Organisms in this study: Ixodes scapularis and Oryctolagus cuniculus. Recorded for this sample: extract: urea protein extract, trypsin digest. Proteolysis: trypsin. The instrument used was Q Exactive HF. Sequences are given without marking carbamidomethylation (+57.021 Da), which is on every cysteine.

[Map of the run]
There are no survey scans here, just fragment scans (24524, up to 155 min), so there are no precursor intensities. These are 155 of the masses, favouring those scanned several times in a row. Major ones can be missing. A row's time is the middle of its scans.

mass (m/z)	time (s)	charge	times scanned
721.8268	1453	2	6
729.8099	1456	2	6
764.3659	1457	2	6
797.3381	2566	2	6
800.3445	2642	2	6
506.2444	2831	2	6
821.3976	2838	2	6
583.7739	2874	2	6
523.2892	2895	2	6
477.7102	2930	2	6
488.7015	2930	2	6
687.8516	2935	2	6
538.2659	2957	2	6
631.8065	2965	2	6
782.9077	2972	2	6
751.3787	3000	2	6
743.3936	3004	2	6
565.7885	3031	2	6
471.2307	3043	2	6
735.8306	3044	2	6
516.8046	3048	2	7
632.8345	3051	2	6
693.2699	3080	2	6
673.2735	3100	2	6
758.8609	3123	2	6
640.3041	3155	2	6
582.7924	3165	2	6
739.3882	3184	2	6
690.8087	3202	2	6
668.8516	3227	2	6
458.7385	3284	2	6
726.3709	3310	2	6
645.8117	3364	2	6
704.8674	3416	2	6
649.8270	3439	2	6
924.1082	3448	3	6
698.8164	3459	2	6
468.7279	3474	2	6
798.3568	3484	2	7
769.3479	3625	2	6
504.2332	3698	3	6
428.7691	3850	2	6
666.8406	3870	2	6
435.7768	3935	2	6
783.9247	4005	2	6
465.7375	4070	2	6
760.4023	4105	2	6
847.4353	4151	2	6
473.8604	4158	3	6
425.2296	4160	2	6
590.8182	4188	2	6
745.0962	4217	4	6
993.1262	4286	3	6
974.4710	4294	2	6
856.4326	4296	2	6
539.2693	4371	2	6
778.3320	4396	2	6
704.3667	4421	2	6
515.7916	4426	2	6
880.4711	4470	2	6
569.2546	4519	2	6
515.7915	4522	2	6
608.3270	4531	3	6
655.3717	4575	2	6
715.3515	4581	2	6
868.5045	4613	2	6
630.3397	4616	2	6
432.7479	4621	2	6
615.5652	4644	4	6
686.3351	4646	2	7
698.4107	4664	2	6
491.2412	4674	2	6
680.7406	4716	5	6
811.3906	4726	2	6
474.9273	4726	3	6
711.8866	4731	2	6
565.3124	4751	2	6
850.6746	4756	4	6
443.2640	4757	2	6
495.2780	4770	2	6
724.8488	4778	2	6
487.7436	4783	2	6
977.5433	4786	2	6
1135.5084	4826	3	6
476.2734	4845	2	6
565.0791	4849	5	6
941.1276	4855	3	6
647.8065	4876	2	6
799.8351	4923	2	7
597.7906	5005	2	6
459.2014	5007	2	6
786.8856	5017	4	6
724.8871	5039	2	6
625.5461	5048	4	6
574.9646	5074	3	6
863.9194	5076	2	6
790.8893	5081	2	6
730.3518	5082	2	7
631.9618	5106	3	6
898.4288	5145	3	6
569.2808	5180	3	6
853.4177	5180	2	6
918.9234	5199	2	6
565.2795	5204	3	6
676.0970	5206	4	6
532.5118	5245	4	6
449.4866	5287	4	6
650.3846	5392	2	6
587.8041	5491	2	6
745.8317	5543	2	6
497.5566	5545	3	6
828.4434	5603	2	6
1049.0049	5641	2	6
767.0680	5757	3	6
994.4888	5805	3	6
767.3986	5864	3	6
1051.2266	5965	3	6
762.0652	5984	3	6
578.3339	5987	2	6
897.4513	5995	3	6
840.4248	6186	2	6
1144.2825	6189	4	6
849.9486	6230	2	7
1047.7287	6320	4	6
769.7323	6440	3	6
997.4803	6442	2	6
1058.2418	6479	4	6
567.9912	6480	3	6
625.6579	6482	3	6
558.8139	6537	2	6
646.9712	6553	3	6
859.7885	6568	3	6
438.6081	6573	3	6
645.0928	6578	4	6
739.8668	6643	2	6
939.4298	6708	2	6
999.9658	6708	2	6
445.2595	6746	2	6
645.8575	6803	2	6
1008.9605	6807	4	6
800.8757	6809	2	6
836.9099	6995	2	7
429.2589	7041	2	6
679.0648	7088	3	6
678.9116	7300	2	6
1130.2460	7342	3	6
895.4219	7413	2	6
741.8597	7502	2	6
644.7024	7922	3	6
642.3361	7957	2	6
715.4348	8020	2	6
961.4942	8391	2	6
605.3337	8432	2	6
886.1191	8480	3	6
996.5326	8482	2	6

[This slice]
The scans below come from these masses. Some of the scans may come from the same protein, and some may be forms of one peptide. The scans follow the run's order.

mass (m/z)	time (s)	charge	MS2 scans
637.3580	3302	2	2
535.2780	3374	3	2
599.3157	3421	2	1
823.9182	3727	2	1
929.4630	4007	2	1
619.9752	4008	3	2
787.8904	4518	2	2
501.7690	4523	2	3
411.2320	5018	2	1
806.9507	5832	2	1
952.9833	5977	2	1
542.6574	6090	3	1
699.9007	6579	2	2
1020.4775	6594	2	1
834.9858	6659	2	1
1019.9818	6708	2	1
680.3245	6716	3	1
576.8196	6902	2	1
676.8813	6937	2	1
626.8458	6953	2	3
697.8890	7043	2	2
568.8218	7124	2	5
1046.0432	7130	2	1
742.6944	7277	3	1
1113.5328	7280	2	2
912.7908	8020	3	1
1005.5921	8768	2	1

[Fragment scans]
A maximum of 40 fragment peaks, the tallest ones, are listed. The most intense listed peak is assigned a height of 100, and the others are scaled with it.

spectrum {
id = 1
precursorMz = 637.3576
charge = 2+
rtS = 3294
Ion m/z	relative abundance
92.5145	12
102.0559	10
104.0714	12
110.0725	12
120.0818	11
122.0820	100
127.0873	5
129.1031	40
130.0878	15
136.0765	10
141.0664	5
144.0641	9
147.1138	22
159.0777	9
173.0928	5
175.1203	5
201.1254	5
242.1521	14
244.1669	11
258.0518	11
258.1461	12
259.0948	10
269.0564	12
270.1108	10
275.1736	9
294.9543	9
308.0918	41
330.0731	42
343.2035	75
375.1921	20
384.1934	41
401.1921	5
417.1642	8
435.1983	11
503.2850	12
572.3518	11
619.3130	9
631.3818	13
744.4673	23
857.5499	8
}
Possible peptides:
  ASEEILKVEQK - very high
Ions assigned:
- 147.11: y1
- 275.17: y2
- 503.29: y4
- 631.38: y5
- 744.47: y6
- 857.55: y7
- 159.08: b2
- 417.16: b4
- 129.10: y1-H2O
- 130.09: y1-NH3
- 258.15: y2-NH3
- 141.07: b2-H2O
- 270.11: b3-H2O
- 102.06: imm. E

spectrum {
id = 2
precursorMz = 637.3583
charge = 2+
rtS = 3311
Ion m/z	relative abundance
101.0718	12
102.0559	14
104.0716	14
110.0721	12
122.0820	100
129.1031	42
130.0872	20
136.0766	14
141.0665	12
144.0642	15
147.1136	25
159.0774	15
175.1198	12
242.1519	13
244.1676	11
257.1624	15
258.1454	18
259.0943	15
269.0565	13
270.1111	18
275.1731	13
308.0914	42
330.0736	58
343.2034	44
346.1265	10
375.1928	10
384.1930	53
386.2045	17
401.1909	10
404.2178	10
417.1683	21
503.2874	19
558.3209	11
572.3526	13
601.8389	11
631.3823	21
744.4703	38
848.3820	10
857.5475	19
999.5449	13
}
Same precursor as scan 1 and at about the same time. Recurring here: scan 1's b2, b4, y1, y2, y4, y5, y6 and y7.
Possible peptides:
  ASEEILKVEQK - very high
Ions assigned:
- 147.11: y1
- 275.17: y2
- 404.22: y3
- 503.29: y4
- 631.38: y5
- 744.47: y6
- 857.55: y7
- 558.32: y9 2+
- 601.84: y10 2+
- 159.08: b2
- 417.17: b4
- 999.54: b9
- 129.10: y1-H2O
- 130.09: y1-NH3
- 257.16: y2-H2O
- 258.15: y2-NH3
- 386.20: y3-H2O
- 141.07: b2-H2O
- 270.11: b3-H2O
- 346.13: internal SEE
- 101.07: imm. Q
- 102.06: imm. E

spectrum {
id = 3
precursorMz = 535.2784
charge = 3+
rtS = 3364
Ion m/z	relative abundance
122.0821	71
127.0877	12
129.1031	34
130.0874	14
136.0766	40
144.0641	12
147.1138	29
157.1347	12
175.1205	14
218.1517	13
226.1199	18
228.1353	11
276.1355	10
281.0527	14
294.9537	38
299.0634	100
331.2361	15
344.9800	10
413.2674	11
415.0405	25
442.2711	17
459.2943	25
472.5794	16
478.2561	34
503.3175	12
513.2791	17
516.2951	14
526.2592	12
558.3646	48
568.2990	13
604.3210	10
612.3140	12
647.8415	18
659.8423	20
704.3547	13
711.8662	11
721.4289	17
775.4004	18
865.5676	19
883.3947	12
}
Possible peptides:
  GGGPQDKENYVQLAK - very high
Ions assigned:
- 147.11: y1
- 218.15: y2
- 331.24: y3
- 459.29: y4
- 558.36: y5
- 721.43: y6
- 604.32: y10 2+
- 478.26: y12 3+
- 883.39: b9
- 129.10: y1-H2O
- 130.09: y1-NH3
- 442.27: y4-NH3
- 659.84: y11-NH3 2+
- 136.08: imm. Y

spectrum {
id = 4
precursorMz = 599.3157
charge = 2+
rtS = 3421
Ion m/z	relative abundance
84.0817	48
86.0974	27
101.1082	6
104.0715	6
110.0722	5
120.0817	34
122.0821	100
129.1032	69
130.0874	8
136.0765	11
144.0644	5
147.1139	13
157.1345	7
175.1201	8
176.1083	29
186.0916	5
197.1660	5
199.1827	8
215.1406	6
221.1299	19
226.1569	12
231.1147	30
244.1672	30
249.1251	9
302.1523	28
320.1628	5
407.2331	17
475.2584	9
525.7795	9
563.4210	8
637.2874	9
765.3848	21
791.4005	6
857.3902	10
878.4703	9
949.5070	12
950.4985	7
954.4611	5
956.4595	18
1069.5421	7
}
Possible peptides:
  FTAIKDDYPK - very high
Ions assigned:
- 147.11: y1
- 244.17: y2
- 407.23: y3
- 637.29: y5
- 765.38: y6
- 878.47: y7
- 949.51: y8
- 475.26: y8 2+
- 525.78: y9 2+
- 249.13: b2
- 320.16: b3
- 791.40: b7
- 954.46: b8
- 129.10: y1-H2O
- 130.09: y1-NH3
- 226.16: y2-H2O
- 231.11: b2-H2O
- 302.15: b3-H2O
- 221.13: a2
- 84.08: imm. K-NH3
- 86.10: imm. L/I
- 101.11: imm. K
- 120.08: imm. F
- 136.08: imm. Y

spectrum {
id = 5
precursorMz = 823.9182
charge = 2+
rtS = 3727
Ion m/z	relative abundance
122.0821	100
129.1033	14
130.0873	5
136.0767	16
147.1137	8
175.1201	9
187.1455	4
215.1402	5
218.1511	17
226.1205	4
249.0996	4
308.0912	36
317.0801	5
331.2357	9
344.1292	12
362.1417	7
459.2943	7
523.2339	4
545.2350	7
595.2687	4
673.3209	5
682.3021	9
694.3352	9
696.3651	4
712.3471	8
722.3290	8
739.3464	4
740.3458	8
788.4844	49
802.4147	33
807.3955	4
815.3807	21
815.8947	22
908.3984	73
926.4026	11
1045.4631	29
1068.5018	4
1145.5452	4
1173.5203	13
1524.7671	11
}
Possible peptides:
  (carb)-GGGPQDKENYVQLAK - very low
  GGGPQDK(carb)ENYVQLAK - very low
The site of the modification is ambiguous.
Ions assigned (first sequence):
- 147.11: y1
- 218.15: y2
- 331.24: y3
- 459.29: y4
- 926.40: b9
- 545.24: b10 2+
- 129.10: y1-H2O
- 130.09: y1-NH3
- 908.40: b9-H2O
- 136.08: imm. Y

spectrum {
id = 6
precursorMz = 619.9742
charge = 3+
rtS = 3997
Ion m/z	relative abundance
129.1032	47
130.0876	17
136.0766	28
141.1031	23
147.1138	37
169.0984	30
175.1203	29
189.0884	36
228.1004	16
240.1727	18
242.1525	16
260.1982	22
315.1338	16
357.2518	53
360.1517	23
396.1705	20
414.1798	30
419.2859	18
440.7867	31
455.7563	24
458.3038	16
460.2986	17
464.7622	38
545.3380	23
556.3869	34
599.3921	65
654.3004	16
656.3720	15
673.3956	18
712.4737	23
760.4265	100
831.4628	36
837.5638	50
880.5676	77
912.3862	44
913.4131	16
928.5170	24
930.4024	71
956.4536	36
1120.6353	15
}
Possible peptides:
  EFHLGSSGDPASQSTPIK - very high
Ions assigned:
- 147.11: y1
- 260.20: y2
- 357.25: y3
- 458.30: y4
- 545.34: y5
- 673.40: y6
- 760.43: y7
- 831.46: y8
- 928.52: y9
- 464.76: y9 2+
- 414.18: b3
- 930.40: b9
- 129.10: y1-H2O
- 130.09: y1-NH3
- 656.37: y6-NH3
- 455.76: y9-H2O 2+
- 396.17: b3-H2O
- 912.39: b9-H2O
- 141.10: internal PA-CO
- 169.10: internal PA
- 189.09: internal ST

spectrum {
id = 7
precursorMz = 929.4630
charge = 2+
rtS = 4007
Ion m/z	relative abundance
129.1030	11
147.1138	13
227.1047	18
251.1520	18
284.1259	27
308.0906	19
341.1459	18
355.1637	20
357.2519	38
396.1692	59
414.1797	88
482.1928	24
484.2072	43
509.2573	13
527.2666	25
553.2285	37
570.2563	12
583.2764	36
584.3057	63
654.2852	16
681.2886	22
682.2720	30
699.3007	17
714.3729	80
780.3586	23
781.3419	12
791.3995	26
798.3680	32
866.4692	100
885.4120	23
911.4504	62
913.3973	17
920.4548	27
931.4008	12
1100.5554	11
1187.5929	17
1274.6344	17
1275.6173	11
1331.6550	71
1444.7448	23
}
Same neutral mass as scan 6, at another charge and at about the same time. Recurring here: that scan's b3, y1 and y3.
Possible peptides:
  EFHLGSSGDPASQSTPIK - high
Ions assigned:
- 147.11: y1
- 357.25: y3
- 1100.56: y11
- 1187.59: y12
- 1274.63: y13
- 1331.66: y14
- 1444.74: y15
- 791.40: y16 2+
- 414.18: b3
- 527.27: b4
- 129.10: y1-H2O
- 714.37: y15-NH3 2+
- 396.17: b3-H2O
- 509.26: b4-H2O
- 920.45: prec-H2O 2+
- 284.13: internal DPA
- 341.15: internal GDPA

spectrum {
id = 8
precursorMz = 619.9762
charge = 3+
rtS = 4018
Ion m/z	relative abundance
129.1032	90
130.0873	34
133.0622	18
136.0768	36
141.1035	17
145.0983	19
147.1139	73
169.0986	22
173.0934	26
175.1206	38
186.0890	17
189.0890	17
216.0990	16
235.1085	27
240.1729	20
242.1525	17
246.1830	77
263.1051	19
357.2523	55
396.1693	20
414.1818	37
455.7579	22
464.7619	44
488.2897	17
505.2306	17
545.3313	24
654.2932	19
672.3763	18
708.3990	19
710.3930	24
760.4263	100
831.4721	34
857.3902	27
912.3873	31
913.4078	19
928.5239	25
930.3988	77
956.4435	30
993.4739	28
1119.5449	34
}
Same neutral mass as scan 7, in a different charge state and at about the same time. Shared peaks include that scan's b3, y1 and y3.
Possible peptides:
  EFHLGSSGDPASQSTPIK - high
Ions assigned:
- 147.11: y1
- 357.25: y3
- 545.33: y5
- 760.43: y7
- 831.47: y8
- 928.52: y9
- 464.76: y9 2+
- 414.18: b3
- 930.40: b9
- 129.10: y1-H2O
- 130.09: y1-NH3
- 455.76: y9-H2O 2+
- 396.17: b3-H2O
- 912.39: b9-H2O
- 505.23: b10-H2O 2+
- 141.10: internal PA-CO
- 169.10: internal PA
- 189.09: internal ST
- 216.10: internal SQ

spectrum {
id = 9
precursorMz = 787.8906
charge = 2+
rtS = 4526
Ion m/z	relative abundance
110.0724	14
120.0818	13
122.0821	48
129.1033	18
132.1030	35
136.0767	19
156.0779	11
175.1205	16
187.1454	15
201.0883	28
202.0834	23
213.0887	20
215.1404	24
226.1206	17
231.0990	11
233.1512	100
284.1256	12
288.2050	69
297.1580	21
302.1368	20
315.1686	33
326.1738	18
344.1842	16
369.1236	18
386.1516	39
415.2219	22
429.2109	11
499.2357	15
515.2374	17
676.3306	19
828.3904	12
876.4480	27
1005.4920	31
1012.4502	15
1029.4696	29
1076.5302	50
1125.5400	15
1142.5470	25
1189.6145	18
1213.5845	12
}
Possible peptides:
  NSLNQDKNDIAETL - very high
Ions assigned:
- 132.10: y1
- 233.15: y2
- 202.08: b2
- 315.17: b3
- 429.21: b4
- 1029.47: b9
- 515.24: b9 2+
- 1142.55: b10
- 1213.58: b11
- 215.14: y2-H2O
- 344.18: y3-H2O
- 415.22: y4-H2O
- 297.16: b3-H2O
- 284.13: internal AET-H2O
- 302.14: internal AET

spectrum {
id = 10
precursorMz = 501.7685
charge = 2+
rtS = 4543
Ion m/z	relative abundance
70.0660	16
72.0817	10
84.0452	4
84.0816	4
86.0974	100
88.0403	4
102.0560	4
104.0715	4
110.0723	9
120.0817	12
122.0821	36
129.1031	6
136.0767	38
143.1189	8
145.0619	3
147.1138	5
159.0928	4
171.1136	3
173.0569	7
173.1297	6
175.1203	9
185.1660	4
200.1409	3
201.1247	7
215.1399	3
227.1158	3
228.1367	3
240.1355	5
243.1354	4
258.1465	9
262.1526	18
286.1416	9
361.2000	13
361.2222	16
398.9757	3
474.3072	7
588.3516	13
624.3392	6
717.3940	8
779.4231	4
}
Possible peptides:
  DGLENLVSR - very high
Ions assigned:
- 175.12: y1
- 262.15: y2
- 361.22: y3
- 474.31: y4
- 588.35: y5
- 717.39: y6
- 173.06: b2
- 286.14: b3
- 88.04: a1
- 145.06: a2
- 258.15: a3
- 143.12: internal GL-CO
- 171.11: internal GL
- 200.14: internal NL-CO
- 215.14: internal LE-CO
- 228.14: internal NL
- 243.14: internal LE
- 72.08: imm. V
- 84.05: imm. E-H2O
- 86.10: imm. L/I
- 102.06: imm. E

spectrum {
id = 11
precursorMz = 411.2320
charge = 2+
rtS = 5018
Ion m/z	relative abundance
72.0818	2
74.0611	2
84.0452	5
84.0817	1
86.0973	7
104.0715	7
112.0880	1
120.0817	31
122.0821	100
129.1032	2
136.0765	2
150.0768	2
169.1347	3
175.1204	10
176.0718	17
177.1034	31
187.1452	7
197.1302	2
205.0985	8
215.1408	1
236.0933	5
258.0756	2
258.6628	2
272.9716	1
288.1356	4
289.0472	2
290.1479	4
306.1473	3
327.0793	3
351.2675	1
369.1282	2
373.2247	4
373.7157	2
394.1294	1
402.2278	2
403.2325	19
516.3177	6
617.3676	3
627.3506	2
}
Possible peptides:
  GFTLLDR - very high
Ions assigned:
- 175.12: y1
- 290.15: y2
- 403.23: y3
- 516.32: y4
- 258.66: y4 2+
- 617.37: y5
- 205.10: b2
- 306.15: b3
- 373.72: y6-H2O 2+
- 288.14: b3-H2O
- 177.10: a2
- 402.23: prec-H2O 2+
- 187.15: internal TL-CO
- 197.13: internal TL-H2O
- 215.14: internal TL
- 74.06: imm. T
- 86.10: imm. L/I
- 112.09: imm. R-NH3
- 120.08: imm. F

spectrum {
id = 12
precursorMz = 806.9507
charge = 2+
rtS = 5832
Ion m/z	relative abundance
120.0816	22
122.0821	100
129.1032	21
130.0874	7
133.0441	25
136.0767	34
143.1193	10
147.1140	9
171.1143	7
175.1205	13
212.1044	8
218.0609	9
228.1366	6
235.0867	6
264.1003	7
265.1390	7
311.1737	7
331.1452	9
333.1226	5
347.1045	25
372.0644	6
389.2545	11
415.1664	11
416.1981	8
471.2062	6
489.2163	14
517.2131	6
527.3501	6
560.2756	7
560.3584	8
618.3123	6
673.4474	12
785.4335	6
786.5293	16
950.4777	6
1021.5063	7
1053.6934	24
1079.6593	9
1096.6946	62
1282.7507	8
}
Possible peptides:
  GLCGEPNVLLK(carb)TIR - high
Ions assigned:
- 175.12: y1
- 389.25: y3
- 560.36: y4
- 673.45: y5
- 786.53: y6
- 1096.69: y9
- 1282.75: y11
- 171.11: b2
- 331.15: b3
- 517.21: b5
- 1079.66: y9-NH3
- 143.12: a2
- 489.22: a5
- 311.17: internal PNV
- 347.10: internal CGE
- 133.04: imm. C(cam)

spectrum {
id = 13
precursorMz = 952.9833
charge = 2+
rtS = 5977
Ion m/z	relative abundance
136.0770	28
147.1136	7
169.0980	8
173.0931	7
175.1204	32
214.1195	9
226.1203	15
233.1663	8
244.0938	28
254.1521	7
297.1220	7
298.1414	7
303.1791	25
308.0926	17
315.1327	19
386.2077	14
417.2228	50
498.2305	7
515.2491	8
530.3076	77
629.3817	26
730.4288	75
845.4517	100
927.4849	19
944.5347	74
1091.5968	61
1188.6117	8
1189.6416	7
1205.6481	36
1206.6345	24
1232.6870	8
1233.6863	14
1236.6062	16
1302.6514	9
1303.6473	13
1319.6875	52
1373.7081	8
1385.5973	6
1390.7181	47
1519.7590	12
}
Possible peptides:
  ATVNEANNFVDTVLNQR - very high
Ions assigned:
- 175.12: y1
- 303.18: y2
- 417.22: y3
- 530.31: y4
- 629.38: y5
- 730.43: y6
- 845.45: y7
- 944.53: y8
- 1091.60: y9
- 1205.65: y10
- 1319.69: y11
- 1390.72: y12
- 1519.76: y13
- 173.09: b2
- 386.21: b4
- 515.25: b5
- 927.48: y8-NH3
- 1188.61: y10-NH3
- 1302.65: y11-NH3
- 1373.71: y12-NH3
- 254.15: b3-H2O
- 498.23: b5-NH3
- 214.12: internal VN
- 244.09: internal NE
- 297.12: internal NEA-H2O
- 315.13: internal NEA
- 1303.65: y11-NH3 isotope

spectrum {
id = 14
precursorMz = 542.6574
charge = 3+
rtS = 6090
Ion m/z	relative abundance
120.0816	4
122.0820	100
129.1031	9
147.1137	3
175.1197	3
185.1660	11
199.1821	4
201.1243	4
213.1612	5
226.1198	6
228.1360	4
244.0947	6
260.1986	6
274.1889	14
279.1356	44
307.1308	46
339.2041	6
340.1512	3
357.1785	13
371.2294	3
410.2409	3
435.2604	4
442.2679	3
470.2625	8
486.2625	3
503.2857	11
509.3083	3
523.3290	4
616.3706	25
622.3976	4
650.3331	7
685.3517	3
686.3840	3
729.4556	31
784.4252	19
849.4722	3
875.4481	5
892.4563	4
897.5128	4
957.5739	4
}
Possible peptides:
  VKEALQDILLNEIK - very high
Ions assigned:
- 147.11: y1
- 260.20: y2
- 503.29: y4
- 616.37: y5
- 729.46: y6
- 957.57: y8
- 784.43: b7
- 897.51: b8
- 129.10: y1-H2O
- 371.23: y3-H2O
- 486.26: y4-NH3
- 339.20: b3-H2O
- 410.24: b4-H2O
- 523.33: b5-H2O
- 357.18: internal LQD
- 442.27: internal KEAL
- 470.26: internal LQDI

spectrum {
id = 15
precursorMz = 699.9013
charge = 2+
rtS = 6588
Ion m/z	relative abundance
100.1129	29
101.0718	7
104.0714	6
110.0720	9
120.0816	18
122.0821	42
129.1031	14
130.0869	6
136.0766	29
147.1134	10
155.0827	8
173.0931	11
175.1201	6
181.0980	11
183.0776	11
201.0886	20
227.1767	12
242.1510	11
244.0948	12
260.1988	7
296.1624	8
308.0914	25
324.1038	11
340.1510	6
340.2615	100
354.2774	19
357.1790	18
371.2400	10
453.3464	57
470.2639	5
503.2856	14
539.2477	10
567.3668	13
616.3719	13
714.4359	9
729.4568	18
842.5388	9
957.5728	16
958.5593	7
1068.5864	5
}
Relative to scan 14, this peptide measures about 227.16 Da lighter. The peaks in common include that scan's y1, y2, y4, y5, y6 and y8.
Possible peptides:
  EALQDILLNEIK - very high
Ions assigned:
- 147.11: y1
- 260.20: y2
- 503.29: y4
- 616.37: y5
- 729.46: y6
- 842.54: y7
- 957.57: y8
- 201.09: b2
- 129.10: y1-H2O
- 130.09: y1-NH3
- 183.08: b2-H2O
- 296.16: b3-H2O
- 539.25: b5-H2O
- 173.09: a2
- 340.26: internal ILL
- 357.18: internal LQD
- 470.26: internal LQDI
- 101.07: imm. Q

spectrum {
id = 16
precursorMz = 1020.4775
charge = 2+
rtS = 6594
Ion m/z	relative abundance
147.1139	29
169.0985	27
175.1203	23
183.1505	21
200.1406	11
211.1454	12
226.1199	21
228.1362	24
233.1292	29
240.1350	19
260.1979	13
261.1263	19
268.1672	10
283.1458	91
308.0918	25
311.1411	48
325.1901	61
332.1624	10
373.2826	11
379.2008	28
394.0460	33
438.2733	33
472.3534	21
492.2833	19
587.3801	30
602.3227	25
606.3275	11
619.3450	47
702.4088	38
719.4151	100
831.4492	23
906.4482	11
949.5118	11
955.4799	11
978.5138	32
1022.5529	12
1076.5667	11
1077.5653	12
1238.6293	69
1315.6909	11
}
Possible peptides:
  FYFDDNPYFEN(deam)DVLIK - very high
Ions assigned:
- 147.11: y1
- 260.20: y2
- 373.28: y3
- 472.35: y4
- 587.38: y5
- 702.41: y6
- 831.45: y7
- 978.51: y8
- 1238.63: y10
- 311.14: b2
- 283.15: a2

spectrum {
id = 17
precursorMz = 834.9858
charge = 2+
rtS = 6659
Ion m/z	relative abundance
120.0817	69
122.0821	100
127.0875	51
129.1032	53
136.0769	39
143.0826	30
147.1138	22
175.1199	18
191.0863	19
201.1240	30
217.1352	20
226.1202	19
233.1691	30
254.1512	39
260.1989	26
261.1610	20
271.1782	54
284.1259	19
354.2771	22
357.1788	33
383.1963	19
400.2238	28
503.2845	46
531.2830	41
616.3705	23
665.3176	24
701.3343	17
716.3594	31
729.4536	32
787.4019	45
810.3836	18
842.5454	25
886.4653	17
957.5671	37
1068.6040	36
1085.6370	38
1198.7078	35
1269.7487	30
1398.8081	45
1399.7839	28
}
Against scan 14, this peptide measures about 43.01 Da heavier. The peaks in common include that scan's y1, y2, y4, y5, y6 and y8.
Possible peptides:
  VK(carb)EALQDILLNEIK - high
  (carb)-VKEALQDILLNEIK - very low
The site of the modification is ambiguous.
Ions assigned (first sequence):
- 147.11: y1
- 260.20: y2
- 503.28: y4
- 616.37: y5
- 729.45: y6
- 842.55: y7
- 957.57: y8
- 1085.64: y9
- 1198.71: y10
- 1269.75: y11
- 1398.81: y12
- 271.18: b2
- 400.22: b3
- 129.10: y1-H2O
- 1068.60: y9-NH3
- 254.15: b2-NH3
- 383.20: b3-NH3
- 357.18: internal LQD

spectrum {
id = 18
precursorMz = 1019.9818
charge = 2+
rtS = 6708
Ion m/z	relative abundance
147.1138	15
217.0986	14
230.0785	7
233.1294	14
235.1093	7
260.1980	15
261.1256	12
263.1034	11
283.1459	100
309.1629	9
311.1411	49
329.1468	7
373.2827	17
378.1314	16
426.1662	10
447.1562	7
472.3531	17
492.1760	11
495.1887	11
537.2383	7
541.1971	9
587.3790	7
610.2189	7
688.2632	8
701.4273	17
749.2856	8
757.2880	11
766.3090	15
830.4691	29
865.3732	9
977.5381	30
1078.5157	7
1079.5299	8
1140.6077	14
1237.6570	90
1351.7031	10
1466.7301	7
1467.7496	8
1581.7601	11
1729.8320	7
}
Compared with scan 16, the neutral mass is about 0.99 Da lighter. The peaks in common include that scan's b2, y1, y2, y3, y4 and y5. Shifted by that mass: that scan's y6 to 701.43, y7 to 830.47, y8 to 977.54, y10 to 1237.66.
Possible peptides:
  FYFDDNPYFENDVLIK - very high
Ions assigned:
- 147.11: y1
- 260.20: y2
- 373.28: y3
- 472.35: y4
- 587.38: y5
- 701.43: y6
- 830.47: y7
- 977.54: y8
- 1140.61: y9
- 1237.66: y10
- 1351.70: y11
- 1466.73: y12
- 1581.76: y13
- 311.14: b2
- 688.26: b5
- 283.15: a2
- 230.08: internal DN
- 233.13: internal PY-CO
- 235.11: internal FD-CO
- 261.13: internal PY
- 263.10: internal FD
- 329.15: internal NDV
- 378.13: internal FDD
- 426.17: internal YFD
- 492.18: internal FDDN
- 537.24: internal PYFE
- 541.20: internal YFDD
- 766.31: internal PYFEND

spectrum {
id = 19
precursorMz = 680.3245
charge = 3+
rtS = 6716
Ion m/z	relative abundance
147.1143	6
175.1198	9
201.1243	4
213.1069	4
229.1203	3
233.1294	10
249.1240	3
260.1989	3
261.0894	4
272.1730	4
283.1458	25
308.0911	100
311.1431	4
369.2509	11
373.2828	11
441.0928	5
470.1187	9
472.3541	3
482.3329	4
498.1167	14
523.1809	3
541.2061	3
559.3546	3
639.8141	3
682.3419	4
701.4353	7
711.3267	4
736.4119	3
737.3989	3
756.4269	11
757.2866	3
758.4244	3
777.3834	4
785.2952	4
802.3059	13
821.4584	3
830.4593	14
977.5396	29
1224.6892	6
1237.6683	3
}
The same neutral mass as scan 18, in a different charge state and at about the same time. Shared peaks include scan 18's y1, y2, y3, y4, y6, y7, y8 and y10.
Possible peptides:
  FYFDDNPYFENDVLIK - very high
Ions assigned:
- 147.11: y1
- 260.20: y2
- 373.28: y3
- 472.35: y4
- 701.44: y6
- 830.46: y7
- 977.54: y8
- 1237.67: y10
- 311.14: b2
- 802.31: b6
- 785.30: b6-NH3
- 283.15: a2

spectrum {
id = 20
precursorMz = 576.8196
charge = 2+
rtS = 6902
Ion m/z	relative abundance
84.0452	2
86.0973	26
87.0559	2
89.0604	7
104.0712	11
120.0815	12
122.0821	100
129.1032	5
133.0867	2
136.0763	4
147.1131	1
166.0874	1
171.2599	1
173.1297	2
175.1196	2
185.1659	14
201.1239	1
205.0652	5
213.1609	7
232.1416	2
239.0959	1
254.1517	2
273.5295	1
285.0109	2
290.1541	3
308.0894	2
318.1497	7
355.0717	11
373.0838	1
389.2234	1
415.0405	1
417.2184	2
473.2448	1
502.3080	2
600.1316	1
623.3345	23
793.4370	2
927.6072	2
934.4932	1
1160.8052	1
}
Possible peptides:
  LVM(ox)GIPFFGR - very high
Ions assigned:
- 175.12: y1
- 232.14: y2
- 623.33: y5
- 793.44: y7
- 213.16: b2
- 417.22: b4
- 185.17: a2
- 389.22: a4
- 318.15: internal M(ox)GI
- 86.10: imm. L/I
- 120.08: imm. F

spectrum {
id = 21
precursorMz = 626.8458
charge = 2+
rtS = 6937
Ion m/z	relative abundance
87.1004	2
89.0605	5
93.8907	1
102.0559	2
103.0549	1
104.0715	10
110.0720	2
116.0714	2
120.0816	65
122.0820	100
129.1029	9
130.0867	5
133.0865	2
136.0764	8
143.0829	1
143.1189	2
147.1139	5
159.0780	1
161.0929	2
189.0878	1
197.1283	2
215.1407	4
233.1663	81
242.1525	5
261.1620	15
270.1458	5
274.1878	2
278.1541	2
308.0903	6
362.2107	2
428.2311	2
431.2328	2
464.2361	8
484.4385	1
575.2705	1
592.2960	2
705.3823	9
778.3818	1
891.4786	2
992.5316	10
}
Possible peptides:
  FITSVLQWMK - very high
Ions assigned:
- 147.11: y1
- 278.15: y2
- 464.24: y3
- 592.30: y4
- 705.38: y5
- 891.48: y7
- 992.53: y8
- 261.16: b2
- 362.21: b3
- 129.10: y1-H2O
- 130.09: y1-NH3
- 575.27: y4-NH3
- 431.23: b4-H2O
- 233.17: a2
- 161.09: internal TS-CO
- 189.09: internal TS
- 197.13: internal IT-H2O
- 215.14: internal IT
- 242.15: internal LQ
- 428.23: internal LQW
- 120.08: imm. F

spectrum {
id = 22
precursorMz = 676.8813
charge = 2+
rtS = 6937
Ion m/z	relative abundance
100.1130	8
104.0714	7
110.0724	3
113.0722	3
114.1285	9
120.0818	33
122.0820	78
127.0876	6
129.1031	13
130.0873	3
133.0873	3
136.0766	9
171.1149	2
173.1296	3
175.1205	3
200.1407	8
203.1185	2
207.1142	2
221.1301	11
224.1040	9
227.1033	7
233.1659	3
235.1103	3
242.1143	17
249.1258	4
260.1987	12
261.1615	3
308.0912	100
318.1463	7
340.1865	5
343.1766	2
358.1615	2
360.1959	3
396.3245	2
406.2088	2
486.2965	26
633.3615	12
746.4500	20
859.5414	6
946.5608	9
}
Possible peptides:
  ASTFSIIFPELK - very high
Ions assigned:
- 260.20: y2
- 486.30: y4
- 633.36: y5
- 746.45: y6
- 859.54: y7
- 946.56: y8
- 129.10: y1-H2O
- 130.09: y1-NH3
- 242.11: b3-H2O
- 340.19: internal PEL
- 120.08: imm. F

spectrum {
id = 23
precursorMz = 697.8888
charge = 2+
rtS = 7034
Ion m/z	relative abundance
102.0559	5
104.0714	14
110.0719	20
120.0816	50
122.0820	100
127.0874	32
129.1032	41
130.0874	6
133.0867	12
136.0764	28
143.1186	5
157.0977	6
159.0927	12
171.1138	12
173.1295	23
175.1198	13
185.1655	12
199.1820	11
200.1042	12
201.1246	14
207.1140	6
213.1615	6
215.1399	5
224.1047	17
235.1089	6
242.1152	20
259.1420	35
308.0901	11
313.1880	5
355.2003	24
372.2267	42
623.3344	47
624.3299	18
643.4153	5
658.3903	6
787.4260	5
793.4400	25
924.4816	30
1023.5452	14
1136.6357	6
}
Relative to scan 20, the neutral mass is about 242.14 Da heavier. The peaks in common include scan 20's y1, y5 and y7.
Possible peptides:
  SK(carb)LVMGIPFFGR - low
  (carb)-SKLVMGIPFFGR - very low
The site of the modification is ambiguous.
Ions assigned (first sequence):
- 175.12: y1
- 623.33: y5
- 793.44: y7
- 924.48: y8
- 1023.55: y9
- 1136.64: y10
- 259.14: b2
- 372.23: b3
- 242.12: b2-NH3
- 355.20: b3-NH3
- 143.12: internal GI-CO
- 171.11: internal GI
- 185.17: internal LV-CO
- 213.16: internal LV
- 120.08: imm. F

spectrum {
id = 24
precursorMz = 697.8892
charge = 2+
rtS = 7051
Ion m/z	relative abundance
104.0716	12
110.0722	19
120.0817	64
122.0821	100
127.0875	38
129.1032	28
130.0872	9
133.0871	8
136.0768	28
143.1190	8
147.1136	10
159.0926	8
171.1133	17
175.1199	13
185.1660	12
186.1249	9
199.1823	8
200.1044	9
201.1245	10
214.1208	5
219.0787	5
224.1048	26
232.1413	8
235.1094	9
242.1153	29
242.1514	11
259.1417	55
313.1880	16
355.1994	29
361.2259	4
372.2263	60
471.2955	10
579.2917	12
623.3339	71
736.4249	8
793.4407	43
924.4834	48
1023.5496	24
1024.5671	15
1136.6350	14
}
Against scan 20, this peptide measures about 242.14 Da heavier. Shared peaks include scan 20's y1, y2, y5 and y7.
Possible peptides:
  SK(carb)LVMGIPFFGR - moderate
  (carb)-SKLVMGIPFFGR - very low
The site of the modification is ambiguous.
Ions assigned (first sequence):
- 175.12: y1
- 232.14: y2
- 623.33: y5
- 736.42: y6
- 793.44: y7
- 924.48: y8
- 1023.55: y9
- 1136.64: y10
- 259.14: b2
- 372.23: b3
- 471.30: b4
- 242.12: b2-NH3
- 355.20: b3-NH3
- 143.12: internal GI-CO
- 171.11: internal GI
- 120.08: imm. F

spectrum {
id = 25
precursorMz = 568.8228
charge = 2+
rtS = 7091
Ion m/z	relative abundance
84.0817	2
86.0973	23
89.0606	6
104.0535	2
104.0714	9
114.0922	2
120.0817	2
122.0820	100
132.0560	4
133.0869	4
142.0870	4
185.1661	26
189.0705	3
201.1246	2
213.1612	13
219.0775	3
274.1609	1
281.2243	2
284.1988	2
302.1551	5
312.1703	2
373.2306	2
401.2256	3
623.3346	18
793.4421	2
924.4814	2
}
Relative to scan 20, the neutral mass is about 15.99 Da lighter. The peaks in common include scan 20's b2, y5 and y7. Moved by the same mass: scan 20's b4 to 401.23.
Possible peptides:
  LVMGIPFFGR - high
Ions assigned:
- 623.33: y5
- 312.17: y5 2+
- 793.44: y7
- 924.48: y8
- 213.16: b2
- 401.23: b4
- 185.17: a2
- 373.23: a4
- 302.16: internal MGI
- 86.10: imm. L/I
- 104.05: imm. M
- 120.08: imm. F

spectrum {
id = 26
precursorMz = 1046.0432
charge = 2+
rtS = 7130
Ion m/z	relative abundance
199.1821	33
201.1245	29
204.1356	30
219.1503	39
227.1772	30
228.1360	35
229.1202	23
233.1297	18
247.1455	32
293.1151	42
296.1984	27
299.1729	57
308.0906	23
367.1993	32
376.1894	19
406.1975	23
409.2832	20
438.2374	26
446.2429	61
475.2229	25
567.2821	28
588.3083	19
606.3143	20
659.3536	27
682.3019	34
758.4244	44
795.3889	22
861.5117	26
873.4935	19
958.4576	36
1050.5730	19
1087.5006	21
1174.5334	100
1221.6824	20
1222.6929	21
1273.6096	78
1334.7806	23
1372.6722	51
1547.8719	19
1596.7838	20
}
Possible peptides:
  ILYESLVVSEYLDEAYGK - high
Ions assigned:
- 204.14: y2
- 367.20: y3
- 438.24: y4
- 567.28: y5
- 682.30: y6
- 795.39: y7
- 958.46: y8
- 1087.50: y9
- 1174.53: y10
- 1273.61: y11
- 1372.67: y12
- 227.18: b2
- 606.31: b5
- 588.31: b5-H2O
- 199.18: a2
- 201.12: internal SL
- 229.12: internal LD
- 293.12: internal YE
- 406.20: internal LYE

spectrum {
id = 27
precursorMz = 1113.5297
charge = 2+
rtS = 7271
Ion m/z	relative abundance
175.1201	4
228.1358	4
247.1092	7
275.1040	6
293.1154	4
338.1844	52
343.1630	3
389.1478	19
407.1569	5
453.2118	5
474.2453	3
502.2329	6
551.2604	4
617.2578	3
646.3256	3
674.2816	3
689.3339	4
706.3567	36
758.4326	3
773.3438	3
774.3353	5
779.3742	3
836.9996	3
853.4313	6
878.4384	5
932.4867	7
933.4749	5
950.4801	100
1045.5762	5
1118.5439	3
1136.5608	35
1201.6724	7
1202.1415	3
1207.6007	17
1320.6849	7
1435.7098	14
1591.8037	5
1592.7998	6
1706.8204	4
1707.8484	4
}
Possible peptides:
  EYNLDGVDLAWPFPGVDYR - high
Ions assigned:
- 175.12: y1
- 338.18: y2
- 453.21: y3
- 706.36: y6
- 853.43: y7
- 950.48: y8
- 1136.56: y9
- 1207.60: y10
- 1320.68: y11
- 1435.71: y12
- 1591.80: y14
- 1706.82: y15
- 293.12: b2
- 407.16: b3
- 689.33: y6-NH3
- 1118.54: y9-H2O
- 275.10: b2-H2O
- 389.15: b3-H2O
- 502.23: b4-H2O
- 617.26: b5-H2O
- 674.28: b6-H2O
- 774.34: b7-NH3
- 228.14: internal NL
- 343.16: internal NLD
- 1592.80: y14 isotope

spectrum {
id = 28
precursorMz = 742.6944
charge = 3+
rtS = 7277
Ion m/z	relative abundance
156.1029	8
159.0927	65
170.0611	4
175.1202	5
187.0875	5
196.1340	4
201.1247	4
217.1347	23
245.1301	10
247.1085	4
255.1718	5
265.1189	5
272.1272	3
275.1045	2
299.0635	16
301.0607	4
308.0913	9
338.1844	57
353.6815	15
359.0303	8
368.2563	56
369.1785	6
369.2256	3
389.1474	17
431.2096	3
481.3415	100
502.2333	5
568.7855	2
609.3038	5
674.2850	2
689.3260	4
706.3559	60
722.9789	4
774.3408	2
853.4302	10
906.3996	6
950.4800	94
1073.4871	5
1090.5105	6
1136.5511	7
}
The same neutral mass as scan 27, in a different charge state and at about the same time. Recurring here: that scan's y1, y2, y6, y7, y8 and y9.
Possible peptides:
  EYNLDGVDLAWPFPGVDYR - high
Ions assigned:
- 175.12: y1
- 338.18: y2
- 609.30: y5
- 706.36: y6
- 353.68: y6 2+
- 853.43: y7
- 950.48: y8
- 1136.55: y9
- 568.79: y9 2+
- 906.40: b8
- 1090.51: b10
- 689.33: y6-NH3
- 275.10: b2-H2O
- 389.15: b3-H2O
- 502.23: b4-H2O
- 674.29: b6-H2O
- 774.34: b7-NH3
- 1073.49: b10-NH3
- 265.12: a2
- 217.13: internal PF-CO
- 245.13: internal PF
- 272.13: internal DGV
- 369.18: internal PGVD
- 431.21: internal WPF
- 159.09: imm. W

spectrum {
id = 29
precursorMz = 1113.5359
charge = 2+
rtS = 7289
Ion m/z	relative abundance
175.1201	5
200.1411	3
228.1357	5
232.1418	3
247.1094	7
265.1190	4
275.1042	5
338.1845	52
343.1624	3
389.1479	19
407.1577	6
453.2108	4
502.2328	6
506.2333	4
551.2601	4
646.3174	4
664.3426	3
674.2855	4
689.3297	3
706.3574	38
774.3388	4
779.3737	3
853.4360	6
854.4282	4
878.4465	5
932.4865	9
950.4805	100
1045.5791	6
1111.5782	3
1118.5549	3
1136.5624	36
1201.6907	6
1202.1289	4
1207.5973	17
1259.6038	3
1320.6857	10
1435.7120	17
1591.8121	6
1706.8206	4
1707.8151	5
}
Same neutral mass as scan 28, in a different charge state and at about the same time. Shared peaks include that scan's y1, y2, y6, y8 and y9.
Possible peptides:
  EYNLDGVDLAWPFPGVDYR - very high
Ions assigned:
- 175.12: y1
- 338.18: y2
- 453.21: y3
- 706.36: y6
- 950.48: y8
- 1136.56: y9
- 1207.60: y10
- 1320.69: y11
- 1435.71: y12
- 1591.81: y14
- 1706.82: y15
- 407.16: b3
- 689.33: y6-NH3
- 1118.55: y9-H2O
- 275.10: b2-H2O
- 389.15: b3-H2O
- 502.23: b4-H2O
- 674.29: b6-H2O
- 774.34: b7-NH3
- 265.12: a2
- 200.14: internal NL-CO
- 228.14: internal NL
- 343.16: internal NLD
- 1707.82: y15 isotope

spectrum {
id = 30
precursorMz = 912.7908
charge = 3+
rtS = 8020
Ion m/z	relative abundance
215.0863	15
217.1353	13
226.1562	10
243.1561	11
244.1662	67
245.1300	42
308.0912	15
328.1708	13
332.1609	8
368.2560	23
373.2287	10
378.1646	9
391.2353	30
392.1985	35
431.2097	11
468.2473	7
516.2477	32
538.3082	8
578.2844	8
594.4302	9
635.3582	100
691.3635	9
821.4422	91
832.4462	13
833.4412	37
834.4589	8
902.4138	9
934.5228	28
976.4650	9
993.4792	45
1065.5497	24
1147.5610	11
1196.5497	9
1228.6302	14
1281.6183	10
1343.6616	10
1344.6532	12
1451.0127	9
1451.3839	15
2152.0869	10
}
Possible peptides:
  KSPFFSGNQPGFVDYMIWPFFPK - very high
Ions assigned:
- 244.17: y2
- 391.24: y3
- 538.31: y4
- 635.36: y5
- 821.44: y6
- 934.52: y7
- 1065.55: y8
- 1228.63: y9
- 1343.66: y10
- 993.48: b9
- 1147.56: b11
- 226.16: y2-H2O
- 976.47: b9-NH3
- 217.14: internal PF-CO
- 245.13: internal PF
- 332.16: internal SPF
- 378.16: internal VDY
- 392.20: internal PFF
- 431.21: internal MIW
- 516.25: internal PGFVD

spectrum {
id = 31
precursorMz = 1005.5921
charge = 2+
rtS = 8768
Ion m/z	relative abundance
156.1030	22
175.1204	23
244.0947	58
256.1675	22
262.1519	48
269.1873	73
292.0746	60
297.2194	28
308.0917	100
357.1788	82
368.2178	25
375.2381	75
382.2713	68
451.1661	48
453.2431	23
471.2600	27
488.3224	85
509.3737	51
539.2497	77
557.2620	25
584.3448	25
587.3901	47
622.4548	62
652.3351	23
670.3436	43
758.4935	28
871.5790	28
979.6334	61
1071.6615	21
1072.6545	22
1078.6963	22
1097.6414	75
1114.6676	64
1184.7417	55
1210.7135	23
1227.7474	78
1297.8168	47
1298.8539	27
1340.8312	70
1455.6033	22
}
Compared with scan 15, this peptide measures about 611.38 Da heavier. Moved by the same mass: that scan's y1 to 758.49 (y6 here), y2 to 871.58 (y7 here), y4 to 1114.67 (y9 here), y5 to 1227.75 (y10 here), y6 to 1340.83 (y11 here).
Possible peptides:
  EALQDILLNEIK(carb)VLLSR - high
Ions assigned:
- 175.12: y1
- 262.15: y2
- 375.24: y3
- 488.32: y4
- 587.39: y5
- 758.49: y6
- 871.58: y7
- 1114.67: y9
- 1227.75: y10
- 1340.83: y11
- 557.26: b5
- 670.34: b6
- 1097.64: y9-NH3
- 1210.71: y10-NH3
- 539.25: b5-H2O
- 652.34: b6-H2O
- 244.09: internal QD
- 357.18: internal LQD

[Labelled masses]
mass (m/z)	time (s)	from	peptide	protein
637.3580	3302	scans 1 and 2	ASEEILKVEQK	Putative dna replication factor/protein phosphatase inhibitor set/spr-2 (A0A4D5RKJ1)
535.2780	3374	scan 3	GGGPQDKENYVQLAK	Putative chitinase (A0A4D5RBB9)
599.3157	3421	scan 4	FTAIKDDYPK	Putative chitinase (A0A4D5RBB9)
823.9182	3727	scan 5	(carb)-GGGPQDKENYVQLAK (only a guess)	Putative chitinase (A0A4D5RBB9), if the peptide is right
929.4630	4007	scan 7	EFHLGSSGDPASQSTPIK	Putative dna replication factor/protein phosphatase inhibitor set/spr-2 (A0A4D5RKJ1)
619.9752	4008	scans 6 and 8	EFHLGSSGDPASQSTPIK	Putative dna replication factor/protein phosphatase inhibitor set/spr-2 (A0A4D5RKJ1)
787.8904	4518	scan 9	NSLNQDKNDIAETL	Putative chitinase (A0A4D5RBB9)
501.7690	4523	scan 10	DGLENLVSR	Putative chitinase (A0A4D5RBB9)
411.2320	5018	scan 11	GFTLLDR	Putative chitinase (A0A4D5RBB9)
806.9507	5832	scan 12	GLCGEPNVLLK(carb)TIR	Putative chitinase (A0A4D5RBB9)
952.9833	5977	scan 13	ATVNEANNFVDTVLNQR	Putative salivary secreted protein (Q4PN29)
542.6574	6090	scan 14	VKEALQDILLNEIK	Putative salivary secreted protein (Q4PN29)
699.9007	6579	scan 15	EALQDILLNEIK	Putative salivary secreted protein (Q4PN29)
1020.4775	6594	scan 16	FYFDDNPYFEN(deam)DVLIK	Putative dna replication factor/protein phosphatase inhibitor set/spr-2 (A0A4D5RKJ1)
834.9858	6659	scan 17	VK(carb)EALQDILLNEIK (site uncertain)	Putative salivary secreted protein (Q4PN29)
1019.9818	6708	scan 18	FYFDDNPYFENDVLIK	Putative dna replication factor/protein phosphatase inhibitor set/spr-2 (A0A4D5RKJ1)
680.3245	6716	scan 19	FYFDDNPYFENDVLIK	Putative dna replication factor/protein phosphatase inhibitor set/spr-2 (A0A4D5RKJ1)
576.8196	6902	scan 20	LVM(ox)GIPFFGR	Putative chitinase (A0A4D5RBB9)
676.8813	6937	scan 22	ASTFSIIFPELK	Putative glutathione s-transferase (A0A4D5RNC7)
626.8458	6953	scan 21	FITSVLQWMK	Putative chitinase (A0A4D5RBB9)
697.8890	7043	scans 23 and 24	SK(carb)LVMGIPFFGR (site uncertain)	Putative chitinase (A0A4D5RBB9)
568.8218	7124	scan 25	LVMGIPFFGR	Putative chitinase (A0A4D5RBB9)
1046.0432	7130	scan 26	ILYESLVVSEYLDEAYGK	Putative glutathione s-transferase (A0A4D5RNC7)
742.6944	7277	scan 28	EYNLDGVDLAWPFPGVDYR	Putative chitinase (A0A4D5RBB9)
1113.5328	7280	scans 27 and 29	EYNLDGVDLAWPFPGVDYR	Putative chitinase (A0A4D5RBB9)
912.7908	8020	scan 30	KSPFFSGNQPGFVDYMIWPFFPK	Putative glutathione s-transferase (A0A4D5RNC7)
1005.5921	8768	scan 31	EALQDILLNEIK(carb)VLLSR	Putative salivary secreted protein (Q4PN29)

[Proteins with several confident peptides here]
- Scans 1, 2, 6, 7, 8, 16, 18 and 19: 3 peptides of Putative dna replication factor/protein phosphatase inhibitor set/spr-2 (A0A4D5RKJ1). These scans cover residues 54-64 and 131-164 of its 288 residues.
- Scans 3, 4, 9, 10, 11, 12, 20, 21, 23, 24, 25, 27, 28 and 29: 10 peptides of Putative chitinase (A0A4D5RBB9). These scans cover residues 107-116, 146-189, 267-275, 280-298 and 393-420 of its 420 residues. Scan 5 may belong here too.
- Scans 13, 14, 15, 17 and 31: 4 peptides of Putative salivary secreted protein (Q4PN29). These scans cover residues 18-34 and 192-210 of its 218 residues.
- Scans 22, 26 and 30: 3 peptides of Putative glutathione s-transferase (A0A4D5RNC7). These scans cover residues 68-85 and 145-179 of its 229 residues.